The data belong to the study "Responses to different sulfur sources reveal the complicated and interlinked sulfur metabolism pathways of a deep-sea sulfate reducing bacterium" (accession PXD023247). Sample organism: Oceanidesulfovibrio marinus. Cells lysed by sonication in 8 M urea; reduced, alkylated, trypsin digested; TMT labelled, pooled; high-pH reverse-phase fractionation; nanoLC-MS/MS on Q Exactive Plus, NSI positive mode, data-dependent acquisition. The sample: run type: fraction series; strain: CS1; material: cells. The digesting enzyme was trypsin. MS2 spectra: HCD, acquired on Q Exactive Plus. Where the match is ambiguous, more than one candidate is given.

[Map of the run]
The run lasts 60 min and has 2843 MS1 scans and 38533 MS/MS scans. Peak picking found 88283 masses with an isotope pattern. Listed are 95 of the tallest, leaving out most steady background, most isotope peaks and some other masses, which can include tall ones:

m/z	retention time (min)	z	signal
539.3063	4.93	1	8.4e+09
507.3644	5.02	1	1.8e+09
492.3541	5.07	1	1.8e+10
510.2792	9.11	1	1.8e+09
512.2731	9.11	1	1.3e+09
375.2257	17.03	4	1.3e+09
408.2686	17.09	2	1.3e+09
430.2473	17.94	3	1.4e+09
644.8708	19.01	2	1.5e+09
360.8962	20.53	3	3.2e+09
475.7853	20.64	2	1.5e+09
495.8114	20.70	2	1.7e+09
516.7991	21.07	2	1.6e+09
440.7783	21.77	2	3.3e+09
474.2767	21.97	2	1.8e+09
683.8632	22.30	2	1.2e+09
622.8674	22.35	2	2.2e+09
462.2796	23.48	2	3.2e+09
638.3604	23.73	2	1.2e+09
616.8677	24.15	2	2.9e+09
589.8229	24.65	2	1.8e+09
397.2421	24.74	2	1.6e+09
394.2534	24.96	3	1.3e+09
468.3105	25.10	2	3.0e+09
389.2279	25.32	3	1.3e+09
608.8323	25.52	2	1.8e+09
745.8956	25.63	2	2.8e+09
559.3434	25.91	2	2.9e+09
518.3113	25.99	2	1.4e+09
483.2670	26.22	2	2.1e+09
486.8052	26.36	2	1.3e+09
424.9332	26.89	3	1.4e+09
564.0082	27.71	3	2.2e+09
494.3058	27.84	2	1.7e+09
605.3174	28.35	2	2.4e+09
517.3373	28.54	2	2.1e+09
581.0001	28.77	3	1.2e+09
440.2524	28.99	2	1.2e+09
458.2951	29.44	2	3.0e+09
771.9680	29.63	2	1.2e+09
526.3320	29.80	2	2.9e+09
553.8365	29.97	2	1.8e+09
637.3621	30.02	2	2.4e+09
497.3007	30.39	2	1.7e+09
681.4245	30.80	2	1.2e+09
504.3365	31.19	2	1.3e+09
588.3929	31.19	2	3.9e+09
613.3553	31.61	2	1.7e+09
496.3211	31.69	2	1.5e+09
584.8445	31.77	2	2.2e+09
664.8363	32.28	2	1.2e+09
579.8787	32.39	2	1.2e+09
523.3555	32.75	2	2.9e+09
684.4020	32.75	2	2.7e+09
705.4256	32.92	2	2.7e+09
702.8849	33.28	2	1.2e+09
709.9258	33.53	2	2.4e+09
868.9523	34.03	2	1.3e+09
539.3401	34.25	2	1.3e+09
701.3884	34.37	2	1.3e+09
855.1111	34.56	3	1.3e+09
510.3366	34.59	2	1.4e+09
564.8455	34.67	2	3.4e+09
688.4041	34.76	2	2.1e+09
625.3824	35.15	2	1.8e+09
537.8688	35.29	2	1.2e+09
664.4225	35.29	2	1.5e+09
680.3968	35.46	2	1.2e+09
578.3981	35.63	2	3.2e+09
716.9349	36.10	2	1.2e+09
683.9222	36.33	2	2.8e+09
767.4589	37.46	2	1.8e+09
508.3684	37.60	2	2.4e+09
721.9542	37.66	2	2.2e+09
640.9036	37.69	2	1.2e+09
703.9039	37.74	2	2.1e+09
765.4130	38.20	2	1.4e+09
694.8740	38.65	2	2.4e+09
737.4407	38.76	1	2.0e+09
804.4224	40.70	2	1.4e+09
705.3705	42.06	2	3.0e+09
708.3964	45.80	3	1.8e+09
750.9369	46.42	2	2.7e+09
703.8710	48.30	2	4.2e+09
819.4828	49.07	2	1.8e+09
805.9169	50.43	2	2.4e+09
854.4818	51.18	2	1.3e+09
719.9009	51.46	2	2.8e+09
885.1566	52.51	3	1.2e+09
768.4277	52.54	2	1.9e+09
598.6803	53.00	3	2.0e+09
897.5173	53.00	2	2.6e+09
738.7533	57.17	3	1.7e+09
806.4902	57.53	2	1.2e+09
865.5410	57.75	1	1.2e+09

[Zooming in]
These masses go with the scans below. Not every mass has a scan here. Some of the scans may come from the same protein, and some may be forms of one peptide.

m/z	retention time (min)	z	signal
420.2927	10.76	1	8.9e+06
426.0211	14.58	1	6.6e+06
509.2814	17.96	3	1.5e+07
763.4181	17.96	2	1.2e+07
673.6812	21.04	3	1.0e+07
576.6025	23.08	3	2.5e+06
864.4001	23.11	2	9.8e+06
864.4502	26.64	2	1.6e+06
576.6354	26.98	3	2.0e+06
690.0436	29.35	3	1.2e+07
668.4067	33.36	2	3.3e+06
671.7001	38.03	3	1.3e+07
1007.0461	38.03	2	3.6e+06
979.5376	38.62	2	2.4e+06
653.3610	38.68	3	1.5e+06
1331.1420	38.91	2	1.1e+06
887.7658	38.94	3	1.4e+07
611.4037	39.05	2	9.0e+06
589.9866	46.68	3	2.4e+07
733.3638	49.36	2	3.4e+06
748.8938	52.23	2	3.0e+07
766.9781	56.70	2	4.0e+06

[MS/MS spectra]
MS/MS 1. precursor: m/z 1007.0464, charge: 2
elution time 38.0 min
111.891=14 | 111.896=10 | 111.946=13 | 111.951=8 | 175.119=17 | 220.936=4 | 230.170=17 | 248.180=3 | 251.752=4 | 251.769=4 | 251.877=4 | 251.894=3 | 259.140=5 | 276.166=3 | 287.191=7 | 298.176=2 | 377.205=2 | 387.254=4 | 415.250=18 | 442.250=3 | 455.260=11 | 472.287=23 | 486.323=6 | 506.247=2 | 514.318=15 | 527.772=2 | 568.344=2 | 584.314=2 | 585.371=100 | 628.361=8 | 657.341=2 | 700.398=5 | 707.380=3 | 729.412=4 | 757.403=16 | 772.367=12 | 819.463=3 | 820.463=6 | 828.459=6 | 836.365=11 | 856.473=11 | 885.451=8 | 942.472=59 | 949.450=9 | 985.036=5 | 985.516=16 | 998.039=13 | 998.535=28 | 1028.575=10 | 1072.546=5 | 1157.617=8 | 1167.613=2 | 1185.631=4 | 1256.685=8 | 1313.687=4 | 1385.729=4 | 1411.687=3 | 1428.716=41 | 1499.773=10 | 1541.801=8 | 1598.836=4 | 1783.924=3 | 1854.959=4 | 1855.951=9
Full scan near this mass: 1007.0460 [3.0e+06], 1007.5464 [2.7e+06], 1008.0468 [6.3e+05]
What it could be:
  (tmt)-GQVNEVESLQDLPVTR (0.99)
Protein: Glycosyltransferase family 4 protein (E8L03_13010, A0ABX6NJD7)
Labelled peaks: y1 (175.119) | whole tag (230.170) | y2-NH3 (259.140) | y2 (276.166) | b1 (287.191) | int(PVT) (298.176) | a2 (387.254) | b2 (415.250) | y4-NH3 (455.260) | y4 (472.287) | a3 (486.323) | b3 (514.318) | y5-NH3 (568.344) | y5 (585.371) | b4 (628.361) | y6 (700.398) | a5 (729.412) | b5 (757.403) | y7 (828.459) | b6 (856.473) | b7 (985.516) | prec-H2O²⁺ (998.039) | prec-NH3²⁺ (998.535) | y9 (1028.575) | b8 (1072.546) | y10 (1157.617) | b9-H2O (1167.613) | b9 (1185.631) | y11 (1256.685) | b10 (1313.687) | y12 (1385.729) | b11-NH3 (1411.687) | b11 (1428.716) | y13 (1499.773) | b12 (1541.801) | y14 (1598.836)

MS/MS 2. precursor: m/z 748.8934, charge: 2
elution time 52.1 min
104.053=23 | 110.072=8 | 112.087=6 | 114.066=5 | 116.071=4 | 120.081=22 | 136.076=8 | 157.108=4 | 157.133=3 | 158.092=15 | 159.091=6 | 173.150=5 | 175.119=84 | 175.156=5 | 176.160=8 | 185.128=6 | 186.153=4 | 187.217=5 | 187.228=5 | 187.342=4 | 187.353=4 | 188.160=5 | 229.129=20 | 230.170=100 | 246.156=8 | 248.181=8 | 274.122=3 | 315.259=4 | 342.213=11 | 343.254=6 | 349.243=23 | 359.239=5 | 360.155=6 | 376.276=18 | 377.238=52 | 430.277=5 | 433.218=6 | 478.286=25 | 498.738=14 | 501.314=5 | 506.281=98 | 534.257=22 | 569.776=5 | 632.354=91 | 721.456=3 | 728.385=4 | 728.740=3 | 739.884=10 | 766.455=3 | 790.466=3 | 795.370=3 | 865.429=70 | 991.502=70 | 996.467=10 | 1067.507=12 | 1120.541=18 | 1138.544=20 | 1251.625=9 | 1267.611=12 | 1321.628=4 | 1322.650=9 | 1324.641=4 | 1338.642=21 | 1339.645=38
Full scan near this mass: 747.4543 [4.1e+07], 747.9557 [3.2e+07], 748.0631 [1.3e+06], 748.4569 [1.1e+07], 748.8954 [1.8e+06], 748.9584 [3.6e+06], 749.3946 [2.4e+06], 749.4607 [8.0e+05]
What it could be:
  (tmt)-FEPFDMAALAR (0.99)
Protein: histidine kinase (DQK91_11660, A0A6P1ZGB9)
Labelled peaks: imm. M (104.053) | imm. R-NH3 (112.087) | imm. F (120.081) | y1-H2O (157.108) | int(AL-CO) (157.133) | y1-NH3 (158.092) | y1 (175.119) | int(AL) (185.128) | y2-NH3 (229.129) | whole tag (230.170) | y2 (246.156) | int(MAA) (274.122) | y3-NH3 (342.213) | a1 (349.243) | y3 (359.239) | int(PFD) (360.155) | b1 (377.238) | y4 (430.277) | a2 (478.286) | y5 (501.314) | b2 (506.281) | y6 (632.354) | prec-H2O²⁺ (739.884) | b5 (865.429) | y9 (991.502) | b6 (996.467) | b7 (1067.507) | y10 (1120.541) | b8 (1138.544) | b9 (1251.625)

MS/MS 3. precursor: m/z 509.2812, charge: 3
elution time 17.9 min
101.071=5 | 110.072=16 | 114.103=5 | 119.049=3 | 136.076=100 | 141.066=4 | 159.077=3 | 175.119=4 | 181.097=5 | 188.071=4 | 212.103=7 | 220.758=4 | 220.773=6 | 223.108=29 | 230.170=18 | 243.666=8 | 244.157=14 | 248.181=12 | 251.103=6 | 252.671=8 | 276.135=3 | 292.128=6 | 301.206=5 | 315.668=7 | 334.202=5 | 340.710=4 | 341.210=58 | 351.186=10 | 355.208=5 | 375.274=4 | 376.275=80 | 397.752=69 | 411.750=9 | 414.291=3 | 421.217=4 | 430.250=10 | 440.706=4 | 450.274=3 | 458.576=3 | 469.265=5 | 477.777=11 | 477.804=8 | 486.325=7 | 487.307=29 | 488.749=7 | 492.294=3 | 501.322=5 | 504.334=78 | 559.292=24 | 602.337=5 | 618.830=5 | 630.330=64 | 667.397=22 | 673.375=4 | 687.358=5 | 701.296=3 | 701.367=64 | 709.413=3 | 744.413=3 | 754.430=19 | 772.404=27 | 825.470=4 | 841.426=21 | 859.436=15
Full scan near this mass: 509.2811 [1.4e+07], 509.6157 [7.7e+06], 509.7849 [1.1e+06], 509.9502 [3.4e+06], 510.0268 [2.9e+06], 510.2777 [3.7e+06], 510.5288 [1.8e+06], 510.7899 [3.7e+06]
What it could be:
  (tmt)-AEEAAASYQK(tmt) (0.99)
Protein: PEP-CTERM system TPR-repeat protein PrsT (prsT, A0ABX6NBJ5)
Labelled peaks: imm. Q (101.071) | imm. Y (136.076) | int(AS-H2O) (141.066) | int(AS) (159.077) | int(SY-CO) (223.108) | whole tag (230.170) | y2-NH3²⁺ (244.157) | int(SY) (251.103) | y2²⁺ (252.671) | int(YQ) (292.128) | b1 (301.206) | y3²⁺ (334.202) | y1 (376.275) | b2 (430.250) | y2-H2O (486.325) | y2-NH3 (487.307) | y2 (504.334) | b3 (559.292) | a4 (602.337) | b4 (630.330) | y3 (667.397) | a5 (673.375) | b5 (701.367) | a6 (744.413) | y4 (754.430) | b6 (772.404) | y5 (825.470) | b7-H2O (841.426) | b7 (859.436)

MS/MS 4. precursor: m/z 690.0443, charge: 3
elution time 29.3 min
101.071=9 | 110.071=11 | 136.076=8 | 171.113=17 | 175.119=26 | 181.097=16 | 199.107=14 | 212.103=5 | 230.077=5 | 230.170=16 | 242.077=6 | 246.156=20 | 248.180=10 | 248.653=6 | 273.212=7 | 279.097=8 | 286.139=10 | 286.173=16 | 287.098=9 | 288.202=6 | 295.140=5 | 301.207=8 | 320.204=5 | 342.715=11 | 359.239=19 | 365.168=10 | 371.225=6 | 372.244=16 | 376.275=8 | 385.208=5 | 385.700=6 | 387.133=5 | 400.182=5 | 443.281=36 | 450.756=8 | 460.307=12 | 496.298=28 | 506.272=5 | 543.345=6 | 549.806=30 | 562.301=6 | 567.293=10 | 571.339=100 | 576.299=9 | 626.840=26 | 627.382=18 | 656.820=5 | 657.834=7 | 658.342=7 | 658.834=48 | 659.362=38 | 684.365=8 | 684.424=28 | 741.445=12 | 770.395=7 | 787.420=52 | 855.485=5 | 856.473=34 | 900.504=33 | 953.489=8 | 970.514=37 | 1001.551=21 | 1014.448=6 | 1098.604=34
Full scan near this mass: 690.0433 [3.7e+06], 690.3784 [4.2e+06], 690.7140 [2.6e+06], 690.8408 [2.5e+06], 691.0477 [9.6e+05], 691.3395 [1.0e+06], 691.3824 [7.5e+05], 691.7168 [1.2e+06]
What it could be:
  (tmt)-AAAQLGDNPTIQYHLAR (0.99)
Protein: PEP-CTERM system TPR-repeat protein PrsT (prsT, A0ABX6NBJ5)
Labelled peaks: imm. Q (101.071) | imm. H (110.071) | imm. Y (136.076) | int(LG) (171.113) | y1 (175.119) | int(PT-H2O) (181.097) | int(PT) (199.107) | int(NP) (212.103) | int(DN) (230.077) | whole tag (230.170) | y2 (246.156) | y4²⁺ (248.653) | a1 (273.212) | int(LGD) (286.139) | int(GDN) (287.098) | b1 (301.207) | y3 (359.239) | b2 (372.244) | y6-NH3²⁺ (385.700) | int(LGDN) (400.182) | b3 (443.281) | y7²⁺ (450.756) | y4 (496.298) | a4 (543.345) | y9²⁺ (549.806) | b4 (571.339) | y5 (659.362) | prec-NH3³⁺ (684.365) | b5 (684.424) | b6 (741.445) | y6-NH3 (770.395) | y6 (787.420) | b7 (856.473) | y7 (900.504) | b8-NH3 (953.489) | b8 (970.514) | y8 (1001.551) | y9 (1098.604)

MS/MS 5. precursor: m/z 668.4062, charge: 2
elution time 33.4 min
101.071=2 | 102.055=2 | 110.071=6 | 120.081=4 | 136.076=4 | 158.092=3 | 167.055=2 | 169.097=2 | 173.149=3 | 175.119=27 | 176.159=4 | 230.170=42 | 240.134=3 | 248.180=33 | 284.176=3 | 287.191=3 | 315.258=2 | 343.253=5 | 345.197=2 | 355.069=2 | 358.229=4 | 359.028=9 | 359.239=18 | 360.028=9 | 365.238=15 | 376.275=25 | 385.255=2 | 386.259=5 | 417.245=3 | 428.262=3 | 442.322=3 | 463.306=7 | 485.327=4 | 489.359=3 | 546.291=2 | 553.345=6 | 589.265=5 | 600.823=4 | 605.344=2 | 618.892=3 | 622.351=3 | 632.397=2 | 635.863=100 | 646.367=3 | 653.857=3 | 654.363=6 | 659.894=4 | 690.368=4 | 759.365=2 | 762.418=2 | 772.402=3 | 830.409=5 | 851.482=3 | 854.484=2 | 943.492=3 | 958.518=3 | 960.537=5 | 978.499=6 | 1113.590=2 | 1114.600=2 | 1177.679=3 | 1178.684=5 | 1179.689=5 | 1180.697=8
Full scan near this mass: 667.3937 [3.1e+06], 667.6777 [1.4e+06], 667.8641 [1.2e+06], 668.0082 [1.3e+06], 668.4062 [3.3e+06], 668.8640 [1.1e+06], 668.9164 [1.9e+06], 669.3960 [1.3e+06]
What it could be:
  (tmt)-GVVFVNDK(tmt) (0.60)
Protein: N-acetyltransferase (E8L03_01800, A0ABX6ND67), if the peptide is right
Labelled peaks: imm. F (120.081) | whole tag (230.170) | b1 (287.191) | y1 (376.275) | b2 (386.259) | b3 (485.327) | y3 (605.344) | b4 (632.397) | prec-NH3²⁺ (659.894) | y5 (851.482) | b7 (960.537)

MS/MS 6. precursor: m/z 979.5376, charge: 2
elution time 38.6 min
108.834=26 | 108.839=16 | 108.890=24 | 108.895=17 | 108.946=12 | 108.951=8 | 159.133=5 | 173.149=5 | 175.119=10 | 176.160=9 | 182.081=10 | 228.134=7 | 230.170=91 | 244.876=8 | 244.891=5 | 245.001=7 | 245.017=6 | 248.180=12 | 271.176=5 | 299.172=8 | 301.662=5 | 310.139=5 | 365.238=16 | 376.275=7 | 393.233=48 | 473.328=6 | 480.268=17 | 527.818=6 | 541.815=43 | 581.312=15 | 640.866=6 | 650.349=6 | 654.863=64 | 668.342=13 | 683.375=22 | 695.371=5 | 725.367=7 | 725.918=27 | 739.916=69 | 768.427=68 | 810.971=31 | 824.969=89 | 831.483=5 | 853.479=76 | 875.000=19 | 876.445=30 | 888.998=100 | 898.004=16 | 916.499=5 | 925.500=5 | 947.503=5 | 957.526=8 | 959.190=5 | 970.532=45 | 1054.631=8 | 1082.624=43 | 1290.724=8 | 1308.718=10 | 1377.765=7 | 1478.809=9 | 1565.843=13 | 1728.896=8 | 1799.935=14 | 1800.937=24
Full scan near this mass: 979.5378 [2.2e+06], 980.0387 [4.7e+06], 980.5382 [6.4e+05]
What it could be:
  (tmt)-YSTSGK(tmt)PEGLGLGAY (0.99)
Protein: histidine kinase (DQK91_11660, A0A6P1ZGB9)
Labelled peaks: y1 (182.081) | int(GLG) (228.134) | whole tag (230.170) | int(GLGA) (299.172) | y3 (310.139) | a1 (365.238) | b1 (393.233) | b2 (480.268) | b3 (581.312) | y7 (650.349) | b8²⁺ (654.863) | b4 (668.342) | b9²⁺ (683.375) | b5 (725.367) | b10²⁺ (739.916) | b11²⁺ (768.427) | b12²⁺ (824.969) | b13²⁺ (853.479) | y9 (876.445) | b14²⁺ (888.998) | prec-H2O²⁺ (970.532) | a6 (1054.631) | b6 (1082.624) | y11 (1290.724) | b8 (1308.718) | y12 (1377.765) | y14 (1565.843)

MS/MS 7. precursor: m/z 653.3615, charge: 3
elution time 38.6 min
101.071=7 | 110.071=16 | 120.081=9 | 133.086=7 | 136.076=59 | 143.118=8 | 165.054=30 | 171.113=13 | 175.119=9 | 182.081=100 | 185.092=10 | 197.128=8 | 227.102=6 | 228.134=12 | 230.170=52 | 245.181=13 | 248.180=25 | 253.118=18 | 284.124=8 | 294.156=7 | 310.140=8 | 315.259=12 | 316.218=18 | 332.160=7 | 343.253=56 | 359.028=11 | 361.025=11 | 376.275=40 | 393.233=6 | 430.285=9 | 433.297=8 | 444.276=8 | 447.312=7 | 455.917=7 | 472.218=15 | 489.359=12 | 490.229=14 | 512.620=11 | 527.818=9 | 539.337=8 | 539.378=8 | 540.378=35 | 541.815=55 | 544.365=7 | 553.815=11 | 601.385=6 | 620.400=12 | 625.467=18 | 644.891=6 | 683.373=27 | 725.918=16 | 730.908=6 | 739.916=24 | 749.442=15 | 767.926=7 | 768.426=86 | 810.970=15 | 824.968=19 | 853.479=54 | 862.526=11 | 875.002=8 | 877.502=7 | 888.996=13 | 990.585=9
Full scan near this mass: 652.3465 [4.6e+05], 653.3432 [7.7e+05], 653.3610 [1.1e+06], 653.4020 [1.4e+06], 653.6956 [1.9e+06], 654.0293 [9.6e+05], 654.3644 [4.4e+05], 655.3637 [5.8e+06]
Same neutral mass as scan 6, at another charge and at about the same time. Recurring here: that scan's b9²⁺, b10²⁺, b11²⁺, b12²⁺, b13²⁺, b14²⁺, y1 and y3.
What it could be:
  (tmt)-YSTSGK(tmt)PEGLGLGAY (0.99)
Protein: histidine kinase (DQK91_11660, A0A6P1ZGB9)
Labelled peaks: imm. Y (136.076) | int(GL-CO) (143.118) | int(GL) (171.113) | y1 (182.081) | int(PE) (227.102) | int(GLG) (228.134) | whole tag (230.170) | y2 (253.118) | int(PEG) (284.124) | y3 (310.140) | b1 (393.233) | b6²⁺ (541.815) | b9²⁺ (683.373) | b10-H2O²⁺ (730.908) | b10²⁺ (739.916) | b11²⁺ (768.426) | b12²⁺ (824.968) | b13²⁺ (853.479) | b14²⁺ (888.996)

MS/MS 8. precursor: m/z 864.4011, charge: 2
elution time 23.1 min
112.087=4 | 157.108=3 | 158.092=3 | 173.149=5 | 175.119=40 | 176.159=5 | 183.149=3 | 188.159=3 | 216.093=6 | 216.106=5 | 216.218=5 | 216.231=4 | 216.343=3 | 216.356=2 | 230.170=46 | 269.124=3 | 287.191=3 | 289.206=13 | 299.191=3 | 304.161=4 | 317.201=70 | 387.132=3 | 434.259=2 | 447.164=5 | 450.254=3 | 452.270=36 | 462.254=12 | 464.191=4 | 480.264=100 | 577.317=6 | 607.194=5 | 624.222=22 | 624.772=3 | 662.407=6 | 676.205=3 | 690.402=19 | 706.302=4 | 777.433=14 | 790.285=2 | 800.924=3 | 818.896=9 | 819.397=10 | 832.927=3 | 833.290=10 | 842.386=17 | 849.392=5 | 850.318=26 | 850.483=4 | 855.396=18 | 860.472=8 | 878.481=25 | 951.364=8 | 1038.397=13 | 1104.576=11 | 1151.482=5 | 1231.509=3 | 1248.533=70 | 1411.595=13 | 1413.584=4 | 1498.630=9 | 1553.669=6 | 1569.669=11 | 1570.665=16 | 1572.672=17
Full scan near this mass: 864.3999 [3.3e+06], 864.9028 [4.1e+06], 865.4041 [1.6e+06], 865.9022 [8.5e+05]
What it could be:
  (tmt)-SYPLSTPEC(cam)C(cam)ER (0.99)
Protein: Glycosyltransferase family 4 protein (E8L03_13010, A0ABX6NJD7)
Labelled peaks: imm. R-NH3 (112.087) | y1-H2O (157.108) | y1-NH3 (158.092) | y1 (175.119) | whole tag (230.170) | a1 (289.206) | y2 (304.161) | b1 (317.201) | int(PEC(cam)) (387.132) | y3-NH3 (447.164) | a2 (452.270) | b2-H2O (462.254) | y3 (464.191) | b2 (480.264) | b3 (577.317) | y4-NH3 (607.194) | y4 (624.222) | y10²⁺ (624.772) | a4 (662.407) | int(PEC(cam)C(cam)E) (676.205) | b4 (690.402) | y11²⁺ (706.302) | b5 (777.433) | y6-NH3 (833.290) | y6 (850.318) | a6 (850.483) | prec-H2O²⁺ (855.396) | b6-H2O (860.472) | b6 (878.481) | y7 (951.364) | y8 (1038.397) | b8 (1104.576) | y9 (1151.482) | y10-NH3 (1231.509) | y10 (1248.533) | y11 (1411.595) | b11 (1553.669)

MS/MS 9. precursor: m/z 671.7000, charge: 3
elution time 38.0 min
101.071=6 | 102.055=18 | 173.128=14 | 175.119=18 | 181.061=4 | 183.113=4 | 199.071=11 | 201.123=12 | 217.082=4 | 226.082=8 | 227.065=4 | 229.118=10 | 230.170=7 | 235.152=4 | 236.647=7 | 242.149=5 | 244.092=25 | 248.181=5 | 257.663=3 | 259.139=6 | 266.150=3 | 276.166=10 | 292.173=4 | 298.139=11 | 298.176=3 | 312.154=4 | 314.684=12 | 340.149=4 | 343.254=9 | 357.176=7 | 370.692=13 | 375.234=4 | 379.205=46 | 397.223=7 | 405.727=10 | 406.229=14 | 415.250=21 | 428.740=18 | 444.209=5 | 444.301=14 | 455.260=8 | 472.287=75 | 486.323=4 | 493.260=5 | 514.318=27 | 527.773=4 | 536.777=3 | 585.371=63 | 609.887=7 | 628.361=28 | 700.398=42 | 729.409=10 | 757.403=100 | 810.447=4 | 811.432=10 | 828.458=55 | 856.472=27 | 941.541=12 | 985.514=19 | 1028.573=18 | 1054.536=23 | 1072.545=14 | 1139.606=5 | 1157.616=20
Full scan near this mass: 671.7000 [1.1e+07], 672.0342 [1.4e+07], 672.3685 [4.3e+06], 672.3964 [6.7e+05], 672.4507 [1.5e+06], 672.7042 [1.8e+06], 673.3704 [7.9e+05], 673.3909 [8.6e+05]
Same neutral mass as scan 1, in a different charge state and at about the same time. Shared peaks include scan 1's y1, y2, y4, y5, y6, y7, y9 and y10.
What it could be:
  (tmt)-GQVNEVESLQDLPVTR (0.99)
Protein: Glycosyltransferase family 4 protein (E8L03_13010, A0ABX6NJD7)
Labelled peaks: imm. Q (101.071) | imm. E (102.055) | int(SL-CO) (173.128) | y1 (175.119) | int(SL-H2O) (183.113) | int(ES-H2O) (199.071) | int(SL) (201.123) | int(ES) (217.082) | int(NE-H2O) (226.082) | int(EV) (229.118) | whole tag (230.170) | y4²⁺ (236.647) | int(LQ) (242.149) | int(NE) (244.092) | y2-NH3 (259.139) | y2 (276.166) | int(PVT) (298.176) | int(LQD) (357.176) | y3 (375.234) | y7-H2O²⁺ (405.727) | b2 (415.250) | int(SLQD) (444.209) | y4-NH3 (455.260) | y4 (472.287) | a3 (486.323) | b3 (514.318) | y5 (585.371) | b4 (628.361) | y6 (700.398) | a5 (729.409) | b5 (757.403) | y7-H2O (810.447) | y7-NH3 (811.432) | y7 (828.458) | b6 (856.472) | y8 (941.541) | b7 (985.514) | y9 (1028.573) | b8-H2O (1054.536) | b8 (1072.545) | y10-H2O (1139.606) | y10 (1157.616)

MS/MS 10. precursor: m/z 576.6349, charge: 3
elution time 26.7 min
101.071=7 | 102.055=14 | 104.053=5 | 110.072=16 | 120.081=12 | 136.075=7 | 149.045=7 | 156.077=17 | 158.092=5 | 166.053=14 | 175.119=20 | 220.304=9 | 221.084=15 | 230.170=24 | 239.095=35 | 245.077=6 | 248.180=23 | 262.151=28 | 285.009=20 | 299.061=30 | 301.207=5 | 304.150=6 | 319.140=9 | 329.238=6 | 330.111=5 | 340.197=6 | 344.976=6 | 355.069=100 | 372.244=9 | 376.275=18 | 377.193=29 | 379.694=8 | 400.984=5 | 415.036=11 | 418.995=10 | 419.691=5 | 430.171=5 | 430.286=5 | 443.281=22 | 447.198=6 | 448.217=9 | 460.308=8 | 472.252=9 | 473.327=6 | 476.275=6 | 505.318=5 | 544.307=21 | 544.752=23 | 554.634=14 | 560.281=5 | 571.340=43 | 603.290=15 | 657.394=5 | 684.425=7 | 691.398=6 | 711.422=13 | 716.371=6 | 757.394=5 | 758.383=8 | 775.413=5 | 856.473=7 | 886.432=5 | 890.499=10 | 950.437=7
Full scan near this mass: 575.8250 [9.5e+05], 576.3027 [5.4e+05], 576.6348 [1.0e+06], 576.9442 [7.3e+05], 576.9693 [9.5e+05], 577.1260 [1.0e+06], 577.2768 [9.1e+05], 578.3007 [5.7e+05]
Compared with scan 4, this peptide measures about 340.23 Da lighter. The peaks in common include scan 4's b1, b2, b3, b4, b5 and b7. Shifted by that mass, divided by the ion's charge: that scan's y5 to 319.140 (y2 here), y6 to 447.198 (y3 here), y7 to 560.281 (y4 here), y9 to 758.383 (y6 here), y9²⁺ to 379.694 (y6²⁺ here).
What it could be:
  (tmt)-AAAQLGDNPTIQYH (0.99)
Protein: PEP-CTERM system TPR-repeat protein PrsT (prsT, A0ABX6NBJ5)
Labelled peaks: imm. Q (101.071) | imm. H (110.072) | imm. Y (136.075) | y1 (156.077) | whole tag (230.170) | b1 (301.207) | y2 (319.140) | b2 (372.244) | y6²⁺ (379.694) | y3-NH3 (430.171) | b3 (443.281) | y3 (447.198) | y4 (560.281) | b4 (571.340) | b5 (684.425) | y6 (758.383) | b7 (856.473)

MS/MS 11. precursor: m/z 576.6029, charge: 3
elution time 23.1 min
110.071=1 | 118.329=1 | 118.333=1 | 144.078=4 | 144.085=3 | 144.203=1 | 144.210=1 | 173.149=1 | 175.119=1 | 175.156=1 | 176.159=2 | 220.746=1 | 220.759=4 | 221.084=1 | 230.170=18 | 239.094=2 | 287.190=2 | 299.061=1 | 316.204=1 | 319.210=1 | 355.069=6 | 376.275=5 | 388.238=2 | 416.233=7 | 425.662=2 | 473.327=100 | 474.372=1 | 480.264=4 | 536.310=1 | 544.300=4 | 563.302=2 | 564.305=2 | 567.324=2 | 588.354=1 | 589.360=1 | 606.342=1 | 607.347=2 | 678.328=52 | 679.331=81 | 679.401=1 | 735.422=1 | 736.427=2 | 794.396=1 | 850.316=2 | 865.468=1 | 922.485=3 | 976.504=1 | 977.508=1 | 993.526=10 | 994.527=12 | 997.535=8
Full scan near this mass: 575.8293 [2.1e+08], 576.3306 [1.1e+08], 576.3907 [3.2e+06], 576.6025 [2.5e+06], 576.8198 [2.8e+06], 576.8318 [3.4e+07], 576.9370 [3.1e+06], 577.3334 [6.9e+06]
The same neutral mass as scan 8, in a different charge state and at about the same time. The peaks in common include that scan's b2, y1 and y6.
What it could be:
  (tmt)-SYPLSTPEC(cam)C(cam)ER (0.90)
Protein: Glycosyltransferase family 4 protein (E8L03_13010, A0ABX6NJD7)
Labelled peaks: y1 (175.119) | whole tag (230.170) | y6²⁺ (425.662) | b2 (480.264) | y6 (850.316)

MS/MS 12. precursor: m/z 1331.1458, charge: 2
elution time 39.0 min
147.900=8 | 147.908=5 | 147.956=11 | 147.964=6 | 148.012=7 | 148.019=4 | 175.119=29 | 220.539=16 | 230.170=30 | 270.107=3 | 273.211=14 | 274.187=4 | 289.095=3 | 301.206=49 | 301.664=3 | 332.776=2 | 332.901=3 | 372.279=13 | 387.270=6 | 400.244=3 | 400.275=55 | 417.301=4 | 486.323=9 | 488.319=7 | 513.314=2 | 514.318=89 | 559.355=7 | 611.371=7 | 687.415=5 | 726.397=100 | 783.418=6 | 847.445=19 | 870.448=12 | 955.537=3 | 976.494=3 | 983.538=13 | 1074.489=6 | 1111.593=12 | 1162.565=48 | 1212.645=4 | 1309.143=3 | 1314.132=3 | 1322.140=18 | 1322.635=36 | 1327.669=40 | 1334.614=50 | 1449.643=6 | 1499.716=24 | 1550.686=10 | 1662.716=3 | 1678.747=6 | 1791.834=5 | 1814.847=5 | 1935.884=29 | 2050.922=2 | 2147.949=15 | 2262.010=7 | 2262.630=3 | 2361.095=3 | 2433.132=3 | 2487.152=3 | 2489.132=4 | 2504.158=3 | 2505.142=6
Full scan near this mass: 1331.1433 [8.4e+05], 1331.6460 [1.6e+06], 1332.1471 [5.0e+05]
What it could be:
  (tmt)-AVNPDGSLQTDGDWEC(cam)QATLVR (0.99)
Protein: N-acetyltransferase (E8L03_01800, A0ABX6ND67)
Labelled peaks: y1 (175.119) | whole tag (230.170) | int(PDG) (270.107) | a1 (273.211) | y2 (274.187) | int(C(cam)Q) (289.095) | b1 (301.206) | a2 (372.279) | y3 (387.270) | b2 (400.275) | a3 (486.323) | y4 (488.319) | b3 (514.318) | y5 (559.355) | b4 (611.371) | y6 (687.415) | b5 (726.397) | b6 (783.418) | y7 (847.445) | b7 (870.448) | a8 (955.537) | y8 (976.494) | b8 (983.538) | y19²⁺ (1074.489) | b9 (1111.593) | y9 (1162.565) | b10 (1212.645) | prec-H2O²⁺ (1322.140) | prec-NH3²⁺ (1322.635) | b11 (1327.669) | y11 (1334.614) | y12 (1449.643) | b13 (1499.716) | y13 (1550.686) | y14 (1678.747) | y15 (1791.834) | b15 (1814.847) | y17 (1935.884) | y18 (2050.922) | y19 (2147.949) | y20 (2262.010) | b21 (2487.152)

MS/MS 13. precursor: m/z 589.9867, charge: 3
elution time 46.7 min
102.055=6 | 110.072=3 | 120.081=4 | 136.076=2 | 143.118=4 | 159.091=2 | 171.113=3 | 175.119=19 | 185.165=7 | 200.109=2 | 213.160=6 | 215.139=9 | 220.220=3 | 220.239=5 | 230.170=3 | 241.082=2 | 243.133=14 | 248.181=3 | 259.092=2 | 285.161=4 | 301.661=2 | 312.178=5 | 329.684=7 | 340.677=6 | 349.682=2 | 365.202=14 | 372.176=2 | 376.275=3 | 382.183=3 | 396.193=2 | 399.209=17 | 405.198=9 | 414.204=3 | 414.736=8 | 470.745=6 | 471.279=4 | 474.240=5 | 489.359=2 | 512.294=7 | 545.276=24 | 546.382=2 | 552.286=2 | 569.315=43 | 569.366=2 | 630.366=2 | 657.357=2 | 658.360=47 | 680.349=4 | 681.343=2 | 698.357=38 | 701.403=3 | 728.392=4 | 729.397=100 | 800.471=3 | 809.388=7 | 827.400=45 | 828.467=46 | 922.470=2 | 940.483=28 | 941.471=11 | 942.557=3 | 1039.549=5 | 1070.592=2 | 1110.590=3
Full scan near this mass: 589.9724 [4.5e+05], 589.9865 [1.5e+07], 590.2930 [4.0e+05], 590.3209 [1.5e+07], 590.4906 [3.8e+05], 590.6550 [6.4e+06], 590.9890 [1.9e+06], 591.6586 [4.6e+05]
What it could be:
  (tmt)-DEALAVLEEGLSHR (0.99)
Protein: PEP-CTERM system TPR-repeat protein PrsT (prsT, A0ABX6NBJ5)
Labelled peaks: imm. E (102.055) | imm. H (110.072) | int(AV-CO) (143.118) | int(AV) (171.113) | y1 (175.119) | int(VL-CO) (185.165) | y3²⁺ (200.109) | int(VL) (213.160) | int(LE-CO) (215.139) | whole tag (230.170) | int(EE-H2O) (241.082) | int(LE) (243.133) | int(EE) (259.092) | y5²⁺ (285.161) | y2 (312.178) | y6-H2O²⁺ (340.677) | y6²⁺ (349.682) | int(LEE) (372.176) | y3-NH3 (382.183) | y3 (399.209) | y7-H2O²⁺ (405.198) | y7²⁺ (414.204) | y8²⁺ (470.745) | b2 (474.240) | y4 (512.294) | b3 (545.276) | y5-NH3 (552.286) | y5 (569.315) | a4 (630.366) | b4 (658.360) | y6-H2O (680.349) | y6 (698.357) | a5 (701.403) | b5 (729.397) | a6 (800.471) | y7-H2O (809.388) | y7 (827.400) | b6 (828.467) | y8-H2O (922.470) | y8 (940.483) | y9 (1039.549) | b8 (1070.592) | y10 (1110.590)

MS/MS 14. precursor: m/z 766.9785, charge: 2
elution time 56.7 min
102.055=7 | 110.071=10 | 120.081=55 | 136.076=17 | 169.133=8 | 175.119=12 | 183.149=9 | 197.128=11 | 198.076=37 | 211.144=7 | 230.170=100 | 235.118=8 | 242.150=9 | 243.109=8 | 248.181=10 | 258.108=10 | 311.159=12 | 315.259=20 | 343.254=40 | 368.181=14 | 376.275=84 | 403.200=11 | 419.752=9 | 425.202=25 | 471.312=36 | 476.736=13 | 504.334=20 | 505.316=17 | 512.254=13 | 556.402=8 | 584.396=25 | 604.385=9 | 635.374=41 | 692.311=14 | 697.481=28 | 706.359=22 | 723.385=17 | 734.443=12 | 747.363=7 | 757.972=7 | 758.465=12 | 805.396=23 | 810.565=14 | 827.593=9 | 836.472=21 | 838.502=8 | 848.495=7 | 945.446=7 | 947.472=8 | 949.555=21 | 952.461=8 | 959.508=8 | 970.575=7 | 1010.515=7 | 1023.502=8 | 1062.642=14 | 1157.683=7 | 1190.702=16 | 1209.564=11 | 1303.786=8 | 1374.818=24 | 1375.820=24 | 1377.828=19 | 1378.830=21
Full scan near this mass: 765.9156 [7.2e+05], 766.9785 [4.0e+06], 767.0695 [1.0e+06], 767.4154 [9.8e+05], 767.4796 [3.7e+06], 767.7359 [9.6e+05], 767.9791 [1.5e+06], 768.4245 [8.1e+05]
What it could be:
  (tmt)-LQLLLW(diox)EK(tmt) (0.90)
Protein: Glycosyltransferase family 4 protein (E8L03_13010, A0ABX6NJD7)
Labelled peaks: imm. E (102.055) | whole tag (230.170) | a1 (315.259) | b1 (343.254) | y1 (376.275) | b2 (471.312) | y2 (505.316) | a3 (556.402) | b3 (584.396) | b4 (697.481) | y3-NH3 (706.359) | y3 (723.385) | prec-H2O²⁺ (757.972) | prec-NH3²⁺ (758.465) | b5 (810.565) | y4 (836.472) | y5 (949.555) | y6 (1062.642) | b7 (1157.683) | y7 (1190.702)

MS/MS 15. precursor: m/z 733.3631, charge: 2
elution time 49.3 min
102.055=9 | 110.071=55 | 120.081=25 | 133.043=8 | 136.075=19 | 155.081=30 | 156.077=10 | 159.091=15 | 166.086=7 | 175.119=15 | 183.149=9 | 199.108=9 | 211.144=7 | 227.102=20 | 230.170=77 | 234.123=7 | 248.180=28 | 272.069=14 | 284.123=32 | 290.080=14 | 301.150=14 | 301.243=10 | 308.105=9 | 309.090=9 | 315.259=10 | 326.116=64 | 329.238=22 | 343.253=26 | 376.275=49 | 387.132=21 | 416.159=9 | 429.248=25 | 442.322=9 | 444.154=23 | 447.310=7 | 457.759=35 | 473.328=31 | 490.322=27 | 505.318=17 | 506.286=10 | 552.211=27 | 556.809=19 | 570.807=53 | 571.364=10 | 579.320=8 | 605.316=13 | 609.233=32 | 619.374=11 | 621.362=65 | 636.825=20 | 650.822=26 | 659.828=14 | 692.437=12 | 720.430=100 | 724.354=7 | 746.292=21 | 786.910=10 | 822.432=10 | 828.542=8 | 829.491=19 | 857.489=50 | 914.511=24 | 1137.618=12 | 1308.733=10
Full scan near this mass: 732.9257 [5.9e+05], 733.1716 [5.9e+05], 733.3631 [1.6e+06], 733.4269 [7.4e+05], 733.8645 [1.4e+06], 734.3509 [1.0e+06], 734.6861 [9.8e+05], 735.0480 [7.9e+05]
What it could be:
  (tmt)-LFMVHGPEC(cam)F (0.99)
Protein: Glycosyltransferase family 4 protein (E8L03_13010, A0ABX6NJD7)
Labelled peaks: imm. E (102.055) | imm. H (110.071) | imm. F (120.081) | imm. C(cam) (133.043) | int(GP) (155.081) | y1 (166.086) | int(PE-CO) (199.108) | int(PE) (227.102) | whole tag (230.170) | int(EC(cam)-H2O) (272.069) | int(GPE) (284.123) | int(EC(cam)) (290.080) | y2-H2O (308.105) | a1 (315.259) | y2 (326.116) | b1 (343.253) | int(PEC(cam)) (387.132) | b5²⁺ (429.248) | int(GPEC(cam)) (444.154) | b6²⁺ (457.759) | b2 (490.322) | b7²⁺ (506.286) | y4 (552.211) | b8²⁺ (570.807) | y5 (609.233) | b3 (621.362) | b9²⁺ (650.822) | a4 (692.437) | b4 (720.430) | prec-H2O²⁺ (724.354) | y6 (746.292) | a5 (829.491) | b5 (857.489) | b6 (914.511)

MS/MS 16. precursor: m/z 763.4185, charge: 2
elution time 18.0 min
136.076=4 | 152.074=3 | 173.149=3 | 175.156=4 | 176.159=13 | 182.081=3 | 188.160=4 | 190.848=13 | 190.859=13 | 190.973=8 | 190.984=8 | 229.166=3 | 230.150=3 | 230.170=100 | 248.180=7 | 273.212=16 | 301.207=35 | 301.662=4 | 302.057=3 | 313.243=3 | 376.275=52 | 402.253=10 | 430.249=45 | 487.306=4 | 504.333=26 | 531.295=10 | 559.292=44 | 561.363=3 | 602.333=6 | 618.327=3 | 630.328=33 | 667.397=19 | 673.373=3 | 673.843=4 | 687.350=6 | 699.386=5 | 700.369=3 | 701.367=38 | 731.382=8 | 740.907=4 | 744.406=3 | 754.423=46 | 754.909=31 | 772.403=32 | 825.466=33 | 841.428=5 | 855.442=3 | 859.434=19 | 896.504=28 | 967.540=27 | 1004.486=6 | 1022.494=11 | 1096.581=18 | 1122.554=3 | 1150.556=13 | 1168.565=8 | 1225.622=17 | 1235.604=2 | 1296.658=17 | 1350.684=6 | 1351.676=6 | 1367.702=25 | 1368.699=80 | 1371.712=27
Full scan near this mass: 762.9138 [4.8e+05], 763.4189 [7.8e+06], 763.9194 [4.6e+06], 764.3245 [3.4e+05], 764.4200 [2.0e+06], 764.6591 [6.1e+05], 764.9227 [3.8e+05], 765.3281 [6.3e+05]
The same neutral mass as scan 3, at another charge and at about the same time. Shared peaks include scan 3's b5, b6, b7, y1, y2, y3, y4 and y5.
What it could be:
  (tmt)-AEEAAASYQK(tmt) (0.99)
Protein: PEP-CTERM system TPR-repeat protein PrsT (prsT, A0ABX6NBJ5)
Labelled peaks: imm. Y (136.076) | whole tag (230.170) | a1 (273.212) | b1 (301.207) | y1 (376.275) | a2 (402.253) | b2 (430.249) | y2-NH3 (487.306) | y2 (504.333) | a3 (531.295) | b3 (559.292) | a4 (602.333) | b4 (630.328) | y3 (667.397) | a5 (673.373) | b5 (701.367) | a6 (744.406) | y4 (754.423) | prec-NH3²⁺ (754.909) | b6 (772.403) | y5 (825.466) | b7-H2O (841.428) | b7 (859.434) | y6 (896.504) | y7 (967.540) | b8-H2O (1004.486) | b8 (1022.494) | y8 (1096.581) | a9 (1122.554) | b9 (1150.556) | y9 (1225.622)

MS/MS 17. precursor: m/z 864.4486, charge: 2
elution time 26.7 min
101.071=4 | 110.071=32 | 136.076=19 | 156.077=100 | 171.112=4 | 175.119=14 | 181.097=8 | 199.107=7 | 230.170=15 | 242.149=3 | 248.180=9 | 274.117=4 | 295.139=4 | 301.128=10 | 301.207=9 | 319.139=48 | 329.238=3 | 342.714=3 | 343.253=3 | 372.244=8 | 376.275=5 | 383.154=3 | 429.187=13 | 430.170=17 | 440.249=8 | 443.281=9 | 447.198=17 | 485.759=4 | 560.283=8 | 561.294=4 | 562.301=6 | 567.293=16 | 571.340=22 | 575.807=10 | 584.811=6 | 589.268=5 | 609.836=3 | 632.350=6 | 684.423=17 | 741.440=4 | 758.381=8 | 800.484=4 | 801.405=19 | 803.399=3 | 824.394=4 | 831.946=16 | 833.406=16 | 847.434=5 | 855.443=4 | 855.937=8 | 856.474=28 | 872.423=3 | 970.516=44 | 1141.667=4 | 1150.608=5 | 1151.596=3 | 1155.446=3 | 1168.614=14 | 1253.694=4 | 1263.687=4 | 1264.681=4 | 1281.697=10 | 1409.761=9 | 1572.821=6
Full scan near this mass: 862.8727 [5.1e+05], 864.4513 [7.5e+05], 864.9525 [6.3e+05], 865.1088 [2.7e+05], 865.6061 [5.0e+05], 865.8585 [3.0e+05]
Same neutral mass as scan 10, at another charge and at about the same time. Recurring here: scan 10's b4, b5, b7, y1, y2, y3, y4 and y6.
What it could be:
  (tmt)-AAAQLGDNPTIQYH (0.99)
Protein: PEP-CTERM system TPR-repeat protein PrsT (prsT, A0ABX6NBJ5)
Labelled peaks: imm. Q (101.071) | imm. H (110.071) | imm. Y (136.076) | y1 (156.077) | int(LG) (171.112) | int(PT-H2O) (181.097) | int(PT) (199.107) | whole tag (230.170) | int(QL) (242.149) | y2-H2O (301.128) | b1 (301.207) | y2 (319.139) | b2 (372.244) | y3-H2O (429.187) | y3-NH3 (430.170) | int(PTIQ) (440.249) | b3 (443.281) | y3 (447.198) | y4 (560.283) | b4 (571.340) | b5 (684.423) | b6 (741.440) | y6 (758.381) | prec-H2O²⁺ (855.443) | prec-NH3²⁺ (855.937) | b7 (856.474) | y7 (872.423) | b8 (970.516) | b10-H2O (1150.608) | b10-NH3 (1151.596) | b10 (1168.614) | b11-H2O (1263.687) | b11-NH3 (1264.681) | b11 (1281.697) | b12 (1409.761) | b13 (1572.821)

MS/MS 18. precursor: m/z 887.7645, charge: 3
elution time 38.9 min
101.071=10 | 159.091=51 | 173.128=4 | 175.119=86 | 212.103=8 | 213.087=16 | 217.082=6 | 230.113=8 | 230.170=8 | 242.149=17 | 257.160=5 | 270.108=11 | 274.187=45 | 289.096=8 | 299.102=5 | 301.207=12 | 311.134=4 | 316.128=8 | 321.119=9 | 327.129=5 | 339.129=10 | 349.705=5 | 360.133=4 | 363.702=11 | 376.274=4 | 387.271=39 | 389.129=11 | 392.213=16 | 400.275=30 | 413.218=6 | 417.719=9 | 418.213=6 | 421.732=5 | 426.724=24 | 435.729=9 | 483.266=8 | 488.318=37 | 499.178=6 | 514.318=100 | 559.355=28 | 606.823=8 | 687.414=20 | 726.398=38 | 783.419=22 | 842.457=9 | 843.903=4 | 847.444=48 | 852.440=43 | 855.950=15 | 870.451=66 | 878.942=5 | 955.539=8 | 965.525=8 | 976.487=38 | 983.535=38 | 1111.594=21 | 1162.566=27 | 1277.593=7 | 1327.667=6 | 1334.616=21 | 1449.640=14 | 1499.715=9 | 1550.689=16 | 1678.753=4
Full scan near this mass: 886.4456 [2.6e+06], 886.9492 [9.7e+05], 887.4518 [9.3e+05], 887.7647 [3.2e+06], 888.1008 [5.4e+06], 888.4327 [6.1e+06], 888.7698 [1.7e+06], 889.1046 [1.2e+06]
Same neutral mass as scan 12, at another charge and at about the same time. The peaks in common include that scan's y6, y7, y8, y9, y11, y12, y13 and y14.
What it could be:
  (tmt)-AVNPDGSLQTDGDWEC(cam)QATLVR (0.99)
Protein: N-acetyltransferase (E8L03_01800, A0ABX6ND67)
Labelled peaks: imm. Q (101.071) | imm. W (159.091) | y1 (175.119) | int(NP) (212.103) | int(PD) (213.087) | int(TD) (217.082) | int(QT) (230.113) | whole tag (230.170) | int(LQ) (242.149) | y2-NH3 (257.160) | int(PDG) (270.108) | y2 (274.187) | int(C(cam)Q) (289.096) | b1 (301.207) | int(WE) (316.128) | int(NPD) (327.129) | int(C(cam)QA) (360.133) | y3 (387.271) | int(TDGD) (389.129) | b2 (400.275) | y4 (488.318) | b3 (514.318) | y5 (559.355) | y6 (687.414) | b5 (726.398) | b6 (783.419) | a7 (842.457) | y7 (847.444) | b7-H2O (852.440) | b7 (870.451) | a8 (955.539) | b8-H2O (965.525) | y8 (976.487) | b8 (983.535) | b9 (1111.594) | y9 (1162.566) | y10 (1277.593) | b11 (1327.667) | y11 (1334.616) | y12 (1449.640) | b13 (1499.715) | y13 (1550.689) | y14 (1678.753)

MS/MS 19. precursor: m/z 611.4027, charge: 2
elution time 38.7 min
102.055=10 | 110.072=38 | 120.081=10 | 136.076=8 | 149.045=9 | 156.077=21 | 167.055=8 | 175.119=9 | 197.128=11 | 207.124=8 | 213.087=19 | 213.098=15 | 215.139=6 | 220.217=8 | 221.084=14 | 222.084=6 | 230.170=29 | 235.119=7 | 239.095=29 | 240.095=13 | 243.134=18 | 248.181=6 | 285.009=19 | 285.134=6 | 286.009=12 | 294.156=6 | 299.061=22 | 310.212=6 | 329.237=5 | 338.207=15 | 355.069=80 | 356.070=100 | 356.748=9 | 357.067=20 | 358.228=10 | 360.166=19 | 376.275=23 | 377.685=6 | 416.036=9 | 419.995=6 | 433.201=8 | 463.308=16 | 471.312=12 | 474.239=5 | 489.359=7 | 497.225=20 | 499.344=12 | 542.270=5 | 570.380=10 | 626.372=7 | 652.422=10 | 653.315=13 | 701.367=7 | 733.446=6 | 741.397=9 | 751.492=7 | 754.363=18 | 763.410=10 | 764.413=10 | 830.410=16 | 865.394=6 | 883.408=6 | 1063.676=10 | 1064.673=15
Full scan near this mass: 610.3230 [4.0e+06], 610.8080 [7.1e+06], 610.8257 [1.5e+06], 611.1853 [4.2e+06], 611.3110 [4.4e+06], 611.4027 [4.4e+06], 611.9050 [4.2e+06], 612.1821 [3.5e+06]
What it could be:
  (tmt)-GAIVYLK(tmt) (0.90)
Protein: PEP-CTERM system TPR-repeat protein PrsT (prsT, A0ABX6NBJ5)
Labelled peaks: imm. Y (136.076) | whole tag (230.170) | b2 (358.228) | y1 (376.275) | b3 (471.312) | y2 (489.359) | b4 (570.380) | y3 (652.422) | b5 (733.446) | y4 (751.492)
Further peaks fit a co-eluting peptide: (tmt)-DELNELM(ox)DYSK(tmt), charge 3, m/z 610.98; its peaks: y2 (463.308) | b2 (474.239) | y3 (626.372) | b4 (701.367) | y4 (741.397) | b5 (830.410)

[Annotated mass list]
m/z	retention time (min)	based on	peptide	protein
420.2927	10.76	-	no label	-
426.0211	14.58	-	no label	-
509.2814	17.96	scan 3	(tmt)-AEEAAASYQK(tmt)	prsT
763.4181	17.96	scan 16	(tmt)-AEEAAASYQK(tmt)	prsT
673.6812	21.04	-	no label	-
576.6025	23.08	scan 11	(tmt)-SYPLSTPEC(cam)C(cam)ER	Glycosyltransferase family 4 protein (A0ABX6NJD7)
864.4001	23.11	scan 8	(tmt)-SYPLSTPEC(cam)C(cam)ER	Glycosyltransferase family 4 protein (A0ABX6NJD7)
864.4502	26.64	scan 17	(tmt)-AAAQLGDNPTIQYH	prsT
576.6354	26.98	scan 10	(tmt)-AAAQLGDNPTIQYH	prsT
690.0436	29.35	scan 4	(tmt)-AAAQLGDNPTIQYHLAR	prsT
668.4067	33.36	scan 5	(tmt)-GVVFVNDK(tmt) (uncertain)	N-acetyltransferase (A0ABX6ND67), if the peptide is right
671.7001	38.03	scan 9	(tmt)-GQVNEVESLQDLPVTR	Glycosyltransferase family 4 protein (A0ABX6NJD7)
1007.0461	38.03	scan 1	(tmt)-GQVNEVESLQDLPVTR	Glycosyltransferase family 4 protein (A0ABX6NJD7)
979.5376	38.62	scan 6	(tmt)-YSTSGK(tmt)PEGLGLGAY	histidine kinase (A0A6P1ZGB9)
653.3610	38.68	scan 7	(tmt)-YSTSGK(tmt)PEGLGLGAY	histidine kinase (A0A6P1ZGB9)
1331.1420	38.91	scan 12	(tmt)-AVNPDGSLQTDGDWEC(cam)QATLVR	N-acetyltransferase (A0ABX6ND67)
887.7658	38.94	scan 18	(tmt)-AVNPDGSLQTDGDWEC(cam)QATLVR	N-acetyltransferase (A0ABX6ND67)
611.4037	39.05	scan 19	(tmt)-GAIVYLK(tmt)	prsT
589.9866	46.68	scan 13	(tmt)-DEALAVLEEGLSHR	prsT
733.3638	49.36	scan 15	(tmt)-LFMVHGPEC(cam)F	Glycosyltransferase family 4 protein (A0ABX6NJD7)
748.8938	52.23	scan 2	(tmt)-FEPFDMAALAR	histidine kinase (A0A6P1ZGB9)
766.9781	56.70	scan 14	(tmt)-LQLLLW(diox)EK(tmt)	Glycosyltransferase family 4 protein (A0ABX6NJD7)

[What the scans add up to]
- Scans 1, 8, 9, 11, 14 and 15: 4 peptides of Glycosyltransferase family 4 protein (E8L03_13010, A0ABX6NJD7). These scans cover residues 83-98, 113-124, 162-169 and 300-309 of its 590 residues.
- Scans 2, 6 and 7: 2 peptides of histidine kinase (DQK91_11660, A0A6P1ZGB9). These scans cover residues 229-239 and 333-347 of its 383 residues.
- Scans 3, 4, 10, 13, 16, 17 and 19: 5 peptides of PEP-CTERM system TPR-repeat protein PrsT (prsT, A0ABX6NBJ5). These scans cover residues 117-123, 661-674, 794-803 and 907-923 of its 966 residues.